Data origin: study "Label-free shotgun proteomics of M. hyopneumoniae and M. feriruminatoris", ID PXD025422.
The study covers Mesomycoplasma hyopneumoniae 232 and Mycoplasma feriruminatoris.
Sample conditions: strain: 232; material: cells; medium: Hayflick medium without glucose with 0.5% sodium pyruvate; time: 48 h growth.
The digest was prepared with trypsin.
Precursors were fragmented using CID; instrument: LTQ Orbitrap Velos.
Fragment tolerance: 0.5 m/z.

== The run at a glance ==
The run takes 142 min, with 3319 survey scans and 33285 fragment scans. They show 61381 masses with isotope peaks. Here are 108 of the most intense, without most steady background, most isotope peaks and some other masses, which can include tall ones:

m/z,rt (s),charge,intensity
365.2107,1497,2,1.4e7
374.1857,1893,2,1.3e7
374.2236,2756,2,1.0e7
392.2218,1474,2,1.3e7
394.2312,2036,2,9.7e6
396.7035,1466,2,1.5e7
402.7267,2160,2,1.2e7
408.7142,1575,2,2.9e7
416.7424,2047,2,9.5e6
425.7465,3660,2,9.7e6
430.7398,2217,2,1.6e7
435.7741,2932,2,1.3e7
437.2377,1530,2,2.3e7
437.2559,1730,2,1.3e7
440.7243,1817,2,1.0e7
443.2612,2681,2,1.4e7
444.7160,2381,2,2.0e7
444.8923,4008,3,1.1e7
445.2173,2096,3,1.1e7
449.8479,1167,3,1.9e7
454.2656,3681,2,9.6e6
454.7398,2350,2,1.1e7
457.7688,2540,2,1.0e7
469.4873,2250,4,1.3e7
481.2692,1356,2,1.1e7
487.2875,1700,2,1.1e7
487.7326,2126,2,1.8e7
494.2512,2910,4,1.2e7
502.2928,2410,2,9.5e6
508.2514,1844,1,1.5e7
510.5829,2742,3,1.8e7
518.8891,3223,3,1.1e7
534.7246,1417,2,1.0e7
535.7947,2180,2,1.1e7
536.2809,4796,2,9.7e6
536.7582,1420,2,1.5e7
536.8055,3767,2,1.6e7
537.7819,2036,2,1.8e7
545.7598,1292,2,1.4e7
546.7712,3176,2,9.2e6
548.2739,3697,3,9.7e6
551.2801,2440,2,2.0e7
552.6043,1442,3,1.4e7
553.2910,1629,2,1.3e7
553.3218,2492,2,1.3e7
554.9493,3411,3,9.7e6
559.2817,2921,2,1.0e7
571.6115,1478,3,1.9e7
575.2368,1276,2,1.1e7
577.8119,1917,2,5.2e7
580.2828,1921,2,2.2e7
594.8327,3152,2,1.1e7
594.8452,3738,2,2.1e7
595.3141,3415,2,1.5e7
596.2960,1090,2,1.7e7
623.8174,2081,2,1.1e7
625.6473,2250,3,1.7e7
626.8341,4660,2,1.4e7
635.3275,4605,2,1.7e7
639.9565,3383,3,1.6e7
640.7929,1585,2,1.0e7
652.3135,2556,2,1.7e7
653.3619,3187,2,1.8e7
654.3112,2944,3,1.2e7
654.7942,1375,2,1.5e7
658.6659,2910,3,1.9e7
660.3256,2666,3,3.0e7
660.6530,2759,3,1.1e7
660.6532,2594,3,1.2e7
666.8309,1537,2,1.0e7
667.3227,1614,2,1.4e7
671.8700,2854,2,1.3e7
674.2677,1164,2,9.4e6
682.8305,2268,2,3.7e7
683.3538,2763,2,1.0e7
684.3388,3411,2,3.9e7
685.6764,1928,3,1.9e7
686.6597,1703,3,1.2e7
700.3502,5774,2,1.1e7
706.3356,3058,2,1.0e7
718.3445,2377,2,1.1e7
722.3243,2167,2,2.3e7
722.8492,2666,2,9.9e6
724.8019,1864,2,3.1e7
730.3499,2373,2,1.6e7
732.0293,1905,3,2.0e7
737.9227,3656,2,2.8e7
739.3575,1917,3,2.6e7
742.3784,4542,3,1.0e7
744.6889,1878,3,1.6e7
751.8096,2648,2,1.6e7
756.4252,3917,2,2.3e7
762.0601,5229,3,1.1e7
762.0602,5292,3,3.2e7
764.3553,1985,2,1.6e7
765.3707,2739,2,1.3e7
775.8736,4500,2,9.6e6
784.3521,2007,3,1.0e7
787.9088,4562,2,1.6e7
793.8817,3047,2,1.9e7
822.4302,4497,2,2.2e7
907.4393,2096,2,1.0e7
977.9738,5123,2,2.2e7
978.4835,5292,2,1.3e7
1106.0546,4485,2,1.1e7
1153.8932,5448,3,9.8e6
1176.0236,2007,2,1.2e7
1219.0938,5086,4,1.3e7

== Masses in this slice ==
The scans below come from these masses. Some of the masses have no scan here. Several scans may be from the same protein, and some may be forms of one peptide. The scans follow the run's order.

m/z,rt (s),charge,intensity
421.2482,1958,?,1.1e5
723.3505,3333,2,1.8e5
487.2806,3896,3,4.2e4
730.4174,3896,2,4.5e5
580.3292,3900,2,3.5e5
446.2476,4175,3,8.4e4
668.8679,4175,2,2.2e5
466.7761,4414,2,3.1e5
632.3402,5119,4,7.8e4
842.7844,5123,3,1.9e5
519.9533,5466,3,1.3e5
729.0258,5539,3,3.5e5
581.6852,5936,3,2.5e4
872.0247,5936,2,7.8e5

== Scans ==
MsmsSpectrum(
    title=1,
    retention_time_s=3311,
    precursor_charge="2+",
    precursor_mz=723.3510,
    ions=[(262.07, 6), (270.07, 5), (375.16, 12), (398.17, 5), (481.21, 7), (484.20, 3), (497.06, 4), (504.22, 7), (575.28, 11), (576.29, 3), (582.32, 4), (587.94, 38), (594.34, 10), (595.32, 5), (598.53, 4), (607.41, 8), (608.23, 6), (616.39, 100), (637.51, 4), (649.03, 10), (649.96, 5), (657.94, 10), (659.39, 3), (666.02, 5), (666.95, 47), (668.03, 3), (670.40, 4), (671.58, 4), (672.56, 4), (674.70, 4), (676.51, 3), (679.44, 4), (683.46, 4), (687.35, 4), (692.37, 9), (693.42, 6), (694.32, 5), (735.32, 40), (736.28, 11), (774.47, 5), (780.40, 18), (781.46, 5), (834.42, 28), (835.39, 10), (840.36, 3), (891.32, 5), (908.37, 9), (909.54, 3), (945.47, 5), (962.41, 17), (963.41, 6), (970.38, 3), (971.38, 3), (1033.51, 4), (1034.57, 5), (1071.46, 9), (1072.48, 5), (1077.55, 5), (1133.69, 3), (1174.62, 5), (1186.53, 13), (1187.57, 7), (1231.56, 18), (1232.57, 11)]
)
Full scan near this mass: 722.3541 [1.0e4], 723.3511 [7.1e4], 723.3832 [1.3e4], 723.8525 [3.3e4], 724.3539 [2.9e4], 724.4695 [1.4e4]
Fragment ions:
m/z 262.07: y2+ +DK
m/z 375.16: y3+ +I
m/z 504.22: y4+ +E
m/z 575.28: y5+ +A
m/z 735.32: y6+ +C[Carbamidomethyl]
m/z 834.42: y7+ +V
m/z 962.41: y8+ +Q
m/z 1077.55: y9+ +D
m/z 1174.62: y10+ +P
m/z 587.94: y10++
m/z 1231.56: y11+ +G
m/z 616.39: y11++
m/z 666.95: y12++ +T
m/z 484.20: b5+
m/z 1071.46: b10+
m/z 945.47: y8-NH3+
m/z 657.94: y12-H2O++
m/z 594.34: b6-H2O+
m/z 576.29: y5+ isotope
m/z 736.28: y6+ isotope
m/z 835.39: y7+ isotope
m/z 963.41: y8+ isotope
m/z 1072.48: b10+ isotope
m/z 1232.57: y11+ isotope
ID: ITGPDQVC[Carbamidomethyl]AEIDK (secure, 99%)

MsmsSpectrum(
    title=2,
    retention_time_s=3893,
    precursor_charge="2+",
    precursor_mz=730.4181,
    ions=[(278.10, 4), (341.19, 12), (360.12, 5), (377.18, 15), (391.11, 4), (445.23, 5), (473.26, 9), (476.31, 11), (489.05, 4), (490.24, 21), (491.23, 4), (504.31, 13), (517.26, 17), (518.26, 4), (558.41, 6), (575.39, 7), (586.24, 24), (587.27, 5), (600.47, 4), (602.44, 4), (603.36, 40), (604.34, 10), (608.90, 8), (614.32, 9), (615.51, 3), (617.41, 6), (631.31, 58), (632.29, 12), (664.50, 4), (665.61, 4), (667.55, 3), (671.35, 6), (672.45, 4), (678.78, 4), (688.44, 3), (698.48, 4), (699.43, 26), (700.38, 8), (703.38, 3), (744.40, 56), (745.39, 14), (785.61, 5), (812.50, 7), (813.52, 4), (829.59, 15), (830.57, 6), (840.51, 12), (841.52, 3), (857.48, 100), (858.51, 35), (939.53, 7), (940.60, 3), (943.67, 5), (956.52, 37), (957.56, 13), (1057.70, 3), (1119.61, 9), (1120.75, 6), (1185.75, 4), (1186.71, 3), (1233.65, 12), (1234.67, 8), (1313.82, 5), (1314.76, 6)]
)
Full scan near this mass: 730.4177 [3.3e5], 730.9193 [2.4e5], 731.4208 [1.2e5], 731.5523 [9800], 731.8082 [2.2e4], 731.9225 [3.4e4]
Fragment ions:
m/z 517.26: y4+
m/z 631.31: y5+ +N
m/z 744.40: y6+ +I
m/z 857.48: y7+ +I
m/z 956.52: y8+ +V
m/z 1119.61: y9+ +Y
m/z 1233.65: y10+ +N
m/z 617.41: y10++
m/z 341.19: b3+ +LIN
m/z 504.31: b4+ +Y
m/z 603.36: b5+ +V
m/z 829.59: b7+ +II
m/z 943.67: b8+ +N
m/z 1057.70: b9+ +N
m/z 1185.75: b10+ +Q
m/z 1313.82: b11+ +Q
m/z 614.32: y5-NH3+
m/z 840.51: y7-NH3+
m/z 939.53: y8-NH3+
m/z 586.24: b5-NH3+
m/z 698.48: b6-H2O+
m/z 699.43: b6-NH3+
m/z 812.50: b7-NH3+
m/z 476.31: a4+
m/z 575.39: a5+
m/z 688.44: a6+
m/z 518.26: y4+ isotope
m/z 587.27: b5-NH3+ isotope
m/z 604.34: b5+ isotope
m/z 615.51: y5-NH3+ isotope
m/z 632.29: y5+ isotope
m/z 700.38: b6-NH3+ isotope
m/z 745.39: y6+ isotope
m/z 813.52: b7-NH3+ isotope
m/z 830.57: b7+ isotope
m/z 841.52: y7-NH3+ isotope
m/z 858.51: y7+ isotope
m/z 940.60: y8-NH3+ isotope
m/z 957.56: y8+ isotope
m/z 1120.75: y9+ isotope
m/z 1186.71: b10+ isotope
m/z 1234.67: y10+ isotope
ID: LINYVIINNQQK (secure, 99%)

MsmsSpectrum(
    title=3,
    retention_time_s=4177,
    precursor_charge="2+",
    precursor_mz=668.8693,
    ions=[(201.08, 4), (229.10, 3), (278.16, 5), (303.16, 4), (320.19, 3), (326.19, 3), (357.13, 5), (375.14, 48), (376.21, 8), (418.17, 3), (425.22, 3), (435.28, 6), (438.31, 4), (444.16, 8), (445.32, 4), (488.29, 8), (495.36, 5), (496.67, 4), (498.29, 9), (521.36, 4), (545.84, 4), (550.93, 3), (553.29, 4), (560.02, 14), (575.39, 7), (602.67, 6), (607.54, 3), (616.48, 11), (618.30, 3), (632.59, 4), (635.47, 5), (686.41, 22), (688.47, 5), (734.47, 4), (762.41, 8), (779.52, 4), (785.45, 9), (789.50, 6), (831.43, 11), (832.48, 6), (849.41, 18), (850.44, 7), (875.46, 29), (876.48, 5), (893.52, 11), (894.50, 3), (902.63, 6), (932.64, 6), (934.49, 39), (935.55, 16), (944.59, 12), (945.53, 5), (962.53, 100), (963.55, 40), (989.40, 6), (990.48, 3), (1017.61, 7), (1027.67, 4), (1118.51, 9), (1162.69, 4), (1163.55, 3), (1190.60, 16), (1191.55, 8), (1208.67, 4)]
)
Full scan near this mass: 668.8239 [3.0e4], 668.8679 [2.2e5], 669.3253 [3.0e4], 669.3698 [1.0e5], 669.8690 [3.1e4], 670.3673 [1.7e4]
Fragment ions:
m/z 278.16: y2+ +MK
m/z 375.14: y3+ +P
m/z 488.29: y4+ +L
m/z 575.39: y5+ +S
m/z 688.47: y6+ +L
m/z 789.50: y7+ +T
m/z 902.63: y8+ +I
m/z 1017.61: y9+ +D
m/z 320.19: b2+ +YR
m/z 435.28: b3+ +D
m/z 762.41: b6+ +ITL
m/z 849.41: b7+ +S
m/z 962.53: b8+ +L
m/z 1190.60: b10+ +PM
m/z 357.13: y3-H2O+
m/z 303.16: b2-NH3+
m/z 418.17: b3-NH3+
m/z 831.43: b7-H2O+
m/z 944.59: b8-H2O+
m/z 734.47: a6+
m/z 934.49: a8+
m/z 376.21: y3+ isotope
m/z 850.44: b7+ isotope
m/z 963.55: b8+ isotope
m/z 1191.55: b10+ isotope
ID: YRDITLSLPMK (secure, 99%)

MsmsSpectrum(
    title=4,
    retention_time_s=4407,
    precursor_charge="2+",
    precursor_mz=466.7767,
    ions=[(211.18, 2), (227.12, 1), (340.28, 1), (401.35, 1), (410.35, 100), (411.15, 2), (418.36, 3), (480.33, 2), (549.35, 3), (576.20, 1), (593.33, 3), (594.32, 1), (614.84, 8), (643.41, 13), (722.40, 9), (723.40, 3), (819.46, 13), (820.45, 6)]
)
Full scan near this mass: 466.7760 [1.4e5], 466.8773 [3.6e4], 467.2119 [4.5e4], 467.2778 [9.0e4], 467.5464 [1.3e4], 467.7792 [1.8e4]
Fragment ions:
m/z 593.33: y5+
m/z 722.40: y6+ +E
m/z 819.46: y7+ +P
m/z 410.35: y7++
m/z 211.18: b2+ +IP
m/z 594.32: y5+ isotope
m/z 723.40: y6+ isotope
m/z 820.45: y7+ isotope
ID: IPEIFSVK (probable, 90%)

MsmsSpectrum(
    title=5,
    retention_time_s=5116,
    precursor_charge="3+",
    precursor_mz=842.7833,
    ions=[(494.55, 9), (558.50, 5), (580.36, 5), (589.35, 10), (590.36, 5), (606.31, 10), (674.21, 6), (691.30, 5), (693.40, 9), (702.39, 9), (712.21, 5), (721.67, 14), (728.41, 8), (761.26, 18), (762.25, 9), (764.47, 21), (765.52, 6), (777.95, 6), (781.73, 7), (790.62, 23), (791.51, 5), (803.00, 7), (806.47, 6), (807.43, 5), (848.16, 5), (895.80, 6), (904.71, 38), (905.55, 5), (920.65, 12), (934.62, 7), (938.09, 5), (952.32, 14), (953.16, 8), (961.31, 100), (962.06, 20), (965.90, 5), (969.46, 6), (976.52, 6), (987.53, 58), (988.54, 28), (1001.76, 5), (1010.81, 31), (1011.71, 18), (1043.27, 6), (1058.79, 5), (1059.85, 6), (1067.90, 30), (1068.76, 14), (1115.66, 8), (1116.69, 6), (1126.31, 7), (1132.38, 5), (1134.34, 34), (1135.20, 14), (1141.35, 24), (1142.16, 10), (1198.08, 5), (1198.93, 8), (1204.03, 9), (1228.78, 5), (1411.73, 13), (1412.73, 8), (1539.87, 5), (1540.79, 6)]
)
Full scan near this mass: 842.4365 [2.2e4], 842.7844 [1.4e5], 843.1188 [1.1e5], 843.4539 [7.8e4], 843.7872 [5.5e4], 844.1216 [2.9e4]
Fragment ions:
m/z 691.30: y6+
m/z 987.53: y9+ +PQA
m/z 494.55: y9++
m/z 1115.66: y10+ +K
m/z 558.50: y10++
m/z 1228.78: y11+ +L
m/z 721.67: y13++ +TL
m/z 790.62: y14++ +H
m/z 848.16: y15++ +D
m/z 904.71: y16++ +I
m/z 961.31: y17++ +I
m/z 1010.81: y18++ +V
m/z 1067.90: y19++ +N
m/z 1141.35: y20++ +F
m/z 1198.08: y21++ +N
m/z 606.31: b5+
m/z 1411.73: b12+
m/z 1539.87: b13+ +K
m/z 1134.34: b20++
m/z 952.32: y17-H2O++
m/z 702.39: b6-NH3+
m/z 589.35: b5-NH3+ or b15+++
m/z 761.26: y20+++ or b13-H2O++
m/z 988.54: y9+ isotope
m/z 1116.69: y10+ isotope
m/z 1412.73: b12+ isotope
m/z 1540.79: b13+ isotope
ID: MNFNVIIDHTLLKPQATSQDIK (secure, 99%)

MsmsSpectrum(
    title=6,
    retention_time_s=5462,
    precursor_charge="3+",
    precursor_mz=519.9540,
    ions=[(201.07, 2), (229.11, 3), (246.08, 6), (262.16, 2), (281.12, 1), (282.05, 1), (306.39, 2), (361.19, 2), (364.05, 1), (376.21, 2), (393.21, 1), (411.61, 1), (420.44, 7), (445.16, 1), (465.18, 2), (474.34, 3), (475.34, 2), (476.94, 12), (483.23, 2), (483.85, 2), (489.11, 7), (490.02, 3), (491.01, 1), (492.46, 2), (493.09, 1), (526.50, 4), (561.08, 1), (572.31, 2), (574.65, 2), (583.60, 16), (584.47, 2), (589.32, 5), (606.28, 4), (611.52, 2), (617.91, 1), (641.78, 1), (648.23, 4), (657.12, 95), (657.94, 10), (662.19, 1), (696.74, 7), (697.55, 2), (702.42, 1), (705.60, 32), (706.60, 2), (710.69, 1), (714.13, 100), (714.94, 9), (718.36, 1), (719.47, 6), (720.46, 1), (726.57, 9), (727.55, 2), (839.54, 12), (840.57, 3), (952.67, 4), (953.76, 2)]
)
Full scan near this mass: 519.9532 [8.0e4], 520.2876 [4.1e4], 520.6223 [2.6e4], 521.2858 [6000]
Against scan 5, the neutral mass is about 968.49 Da lighter. Recurring here: that scan's b5+. Moved by the same mass, divided by the ion's charge: that scan's y14++ to 306.39 (y5++ here), y16++ to 420.44 (y7++ here), y17++ to 476.94 (y8++ here), y18++ to 526.50 (y9++ here), y19++ to 583.60 (y10++ here).
Fragment ions:
m/z 474.34: y4+
m/z 306.39: y5++ +H
m/z 726.57: y6+ +D
m/z 839.54: y7+ +I
m/z 420.44: y7++
m/z 952.67: y8+ +I
m/z 476.94: y8++
m/z 526.50: y9++ +V
m/z 583.60: y10++ +N
m/z 657.12: y11++ +F
m/z 714.13: y12++ +N
m/z 246.08: b2+ +MN
m/z 606.28: b5+ +FNV
m/z 719.47: b6+ +I
m/z 229.11: b2-NH3+
m/z 589.32: b5-NH3+
m/z 720.46: b6+ isotope
m/z 727.55: y6+ isotope
m/z 840.57: y7+ isotope
m/z 953.76: y8+ isotope
ID: MNFNVIIDHTLLK (secure, 99%)

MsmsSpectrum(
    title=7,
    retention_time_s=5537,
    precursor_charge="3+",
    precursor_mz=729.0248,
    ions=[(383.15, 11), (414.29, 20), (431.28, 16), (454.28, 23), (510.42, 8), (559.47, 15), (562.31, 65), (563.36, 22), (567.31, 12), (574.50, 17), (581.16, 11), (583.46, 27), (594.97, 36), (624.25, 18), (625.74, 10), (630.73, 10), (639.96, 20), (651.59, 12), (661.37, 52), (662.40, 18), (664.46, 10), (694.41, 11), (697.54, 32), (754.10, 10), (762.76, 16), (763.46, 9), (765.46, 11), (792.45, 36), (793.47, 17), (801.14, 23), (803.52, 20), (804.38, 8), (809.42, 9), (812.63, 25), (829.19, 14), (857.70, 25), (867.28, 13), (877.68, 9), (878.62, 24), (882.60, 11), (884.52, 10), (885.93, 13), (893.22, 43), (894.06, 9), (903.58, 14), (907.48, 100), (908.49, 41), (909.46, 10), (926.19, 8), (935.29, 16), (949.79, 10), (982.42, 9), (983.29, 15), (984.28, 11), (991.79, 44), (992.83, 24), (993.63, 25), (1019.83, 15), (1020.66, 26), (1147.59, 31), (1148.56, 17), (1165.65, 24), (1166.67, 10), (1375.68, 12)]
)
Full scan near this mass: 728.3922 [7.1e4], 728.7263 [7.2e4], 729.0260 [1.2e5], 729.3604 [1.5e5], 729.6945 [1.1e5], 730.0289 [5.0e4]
Fragment ions:
m/z 431.28: y4+
m/z 562.31: y5+ +M
m/z 661.37: y6+ +V
m/z 792.45: y7+ +M
m/z 907.48: y8+ +D
m/z 801.14: y15++
m/z 857.70: y16++ +I
m/z 893.22: y17++ +A
m/z 949.79: y18++ +L
m/z 1165.65: b12+
m/z 583.46: b12++
m/z 639.96: b13++ +I
m/z 697.54: b14++ +D
m/z 812.63: b16++ +MV
m/z 935.29: b18++ +MN
m/z 991.79: b19++ +I
m/z 414.29: y4-NH3+
m/z 567.31: b6-H2O+
m/z 1147.59: b12-H2O+
m/z 574.50: b12-H2O++
m/z 754.10: b15-H2O++
m/z 803.52: b16-H2O++
m/z 454.28: b5-H2O+ or y8++
m/z 765.46: y14++ or a8+
m/z 1375.68: b14-H2O+ or y13-NH3+
m/z 563.36: y5+ isotope
m/z 662.40: y6+ isotope
m/z 908.49: y8+ isotope
m/z 1148.56: b12-H2O+ isotope
m/z 1166.67: b12+ isotope
ID: EASLAIAHGADEIDMVMNIGK (secure, 99%)

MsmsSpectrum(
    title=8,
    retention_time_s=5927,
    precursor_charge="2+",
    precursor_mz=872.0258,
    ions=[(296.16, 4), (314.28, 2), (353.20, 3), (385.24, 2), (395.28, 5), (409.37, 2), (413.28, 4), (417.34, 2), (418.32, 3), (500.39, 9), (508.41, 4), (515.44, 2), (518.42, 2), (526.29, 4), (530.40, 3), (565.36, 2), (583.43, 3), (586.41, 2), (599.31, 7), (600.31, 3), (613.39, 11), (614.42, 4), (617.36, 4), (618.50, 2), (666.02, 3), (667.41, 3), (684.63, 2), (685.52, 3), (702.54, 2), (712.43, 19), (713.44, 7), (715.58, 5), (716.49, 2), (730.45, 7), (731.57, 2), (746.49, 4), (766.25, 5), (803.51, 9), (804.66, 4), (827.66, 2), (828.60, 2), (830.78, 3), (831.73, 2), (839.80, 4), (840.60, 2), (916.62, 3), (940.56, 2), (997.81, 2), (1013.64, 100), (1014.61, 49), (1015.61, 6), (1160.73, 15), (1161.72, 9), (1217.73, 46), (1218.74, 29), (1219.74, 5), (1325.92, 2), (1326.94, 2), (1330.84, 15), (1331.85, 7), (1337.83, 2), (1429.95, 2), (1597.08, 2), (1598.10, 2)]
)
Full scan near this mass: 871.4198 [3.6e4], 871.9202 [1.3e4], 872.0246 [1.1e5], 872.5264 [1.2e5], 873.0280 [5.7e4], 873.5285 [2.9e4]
Fragment ions:
m/z 418.32: y4+
m/z 746.49: y7+ +SQI
m/z 803.51: y8+ +G
m/z 916.62: y9+ +L
m/z 1013.64: y10+ +P
m/z 1160.73: y11+ +F
m/z 1217.73: y12+ +G
m/z 1330.84: y13+ +I
m/z 666.02: y13++
m/z 715.58: y14++ +V
m/z 413.28: b4+
m/z 526.29: b5+ +I
m/z 583.43: b6+ +G
m/z 730.45: b7+ +F
m/z 940.56: b9+ +PL
m/z 1325.92: b13+
m/z 1597.08: b16+ +SAI
m/z 296.16: b3-H2O+
m/z 395.28: b4-H2O+
m/z 508.41: b5-H2O+
m/z 565.36: b6-H2O+
m/z 712.43: b7-H2O+
m/z 702.54: a7+
m/z 731.57: b7+ isotope
m/z 804.66: y8+ isotope
m/z 1014.61: y10+ isotope
m/z 1161.72: y11+ isotope
m/z 1218.74: y12+ isotope
m/z 1326.94: b13+ isotope
m/z 1331.85: y13+ isotope
m/z 1598.10: b16+ isotope
ID: IVTVIGFPLGSQISAIK (secure, 99%)

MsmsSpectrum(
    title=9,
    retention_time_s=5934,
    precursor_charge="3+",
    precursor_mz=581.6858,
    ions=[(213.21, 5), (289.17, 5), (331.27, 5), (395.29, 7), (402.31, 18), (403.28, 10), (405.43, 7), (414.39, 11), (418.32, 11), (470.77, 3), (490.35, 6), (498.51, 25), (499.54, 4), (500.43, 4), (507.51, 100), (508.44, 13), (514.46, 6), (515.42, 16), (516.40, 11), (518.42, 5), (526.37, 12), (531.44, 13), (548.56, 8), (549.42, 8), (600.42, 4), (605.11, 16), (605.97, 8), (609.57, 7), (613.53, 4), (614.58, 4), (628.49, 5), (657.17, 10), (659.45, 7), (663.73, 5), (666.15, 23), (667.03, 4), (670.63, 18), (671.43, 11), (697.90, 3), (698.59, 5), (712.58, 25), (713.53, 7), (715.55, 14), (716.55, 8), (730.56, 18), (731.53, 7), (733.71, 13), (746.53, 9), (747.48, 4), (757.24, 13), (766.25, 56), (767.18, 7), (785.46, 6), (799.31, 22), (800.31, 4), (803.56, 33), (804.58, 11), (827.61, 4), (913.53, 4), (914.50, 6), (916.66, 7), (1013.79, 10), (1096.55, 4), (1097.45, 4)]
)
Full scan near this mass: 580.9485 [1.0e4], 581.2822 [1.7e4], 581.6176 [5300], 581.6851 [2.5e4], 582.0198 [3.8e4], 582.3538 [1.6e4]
Same neutral mass as scan 8, at another charge and at about the same time. Shared peaks include scan 8's b7+, y4+, y7+, y8+, y9+, y10+, y13++ and y14++.
Fragment ions:
m/z 331.27: y3+ +AIK
m/z 418.32: y4+ +S
m/z 531.44: y5+ +I
m/z 659.45: y6+ +Q
m/z 746.53: y7+ +S
m/z 803.56: y8+ +G
m/z 402.31: y8++
m/z 916.66: y9+ +L
m/z 1013.79: y10+ +P
m/z 507.51: y10++
m/z 609.57: y12++ +GF
m/z 666.15: y13++ +I
m/z 715.55: y14++ +V
m/z 766.25: y15++ +T
m/z 213.21: b2+ +IV
m/z 526.37: b5+ +TVI
m/z 730.56: b7+ +GF
m/z 827.61: b8+ +P
m/z 414.39: b8++
m/z 799.31: b16++
m/z 514.46: y5-NH3+
m/z 600.42: y12-H2O++
m/z 657.17: y13-H2O++
m/z 757.24: y15-H2O++
m/z 395.29: b4-H2O+
m/z 712.58: b7-H2O+
m/z 405.43: b8-H2O++
m/z 490.35: b10-H2O++
m/z 733.71: b15-H2O++
m/z 498.51: y10-H2O++ or a5+
m/z 713.53: b7-H2O+ isotope
m/z 731.53: b7+ isotope
m/z 747.48: y7+ isotope
m/z 804.58: y8+ isotope
ID: IVTVIGFPLGSQISAIK (secure, 99%)

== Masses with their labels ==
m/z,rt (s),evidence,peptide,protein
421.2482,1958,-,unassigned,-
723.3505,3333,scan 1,ITGPDQVC[Carbamidomethyl]AEIDK,pheT
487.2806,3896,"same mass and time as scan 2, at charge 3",LINYVIINNQQK,pheT
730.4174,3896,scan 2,LINYVIINNQQK,pheT
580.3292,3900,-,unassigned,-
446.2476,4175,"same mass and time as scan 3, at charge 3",YRDITLSLPMK,pheT
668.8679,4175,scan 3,YRDITLSLPMK,pheT
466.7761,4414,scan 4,IPEIFSVK,pheT
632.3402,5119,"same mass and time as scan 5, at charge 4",MNFNVIIDHTLLKPQATSQDIK,deoC
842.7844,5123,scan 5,MNFNVIIDHTLLKPQATSQDIK,deoC
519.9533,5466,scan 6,MNFNVIIDHTLLK,deoC
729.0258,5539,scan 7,EASLAIAHGADEIDMVMNIGK,deoC
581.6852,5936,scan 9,IVTVIGFPLGSQISAIK,deoC
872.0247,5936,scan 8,IVTVIGFPLGSQISAIK,deoC

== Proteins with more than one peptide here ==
- Scans 1, 2, 3 and 4: 4 peptides of Phenylalanine--tRNA ligase beta subunit (pheT, Q601U6, Mesomycoplasma hyopneumoniae). These scans cover residues 656-666, 679-698 and 703-715 of its 718 residues.
- Scans 5, 6, 7, 8 and 9: 4 peptides of Deoxyribose-phosphate aldolase (deoC, Q600B2, Mesomycoplasma hyopneumoniae). These scans cover residues 1-22, 57-73 and 76-96 of its 221 residues.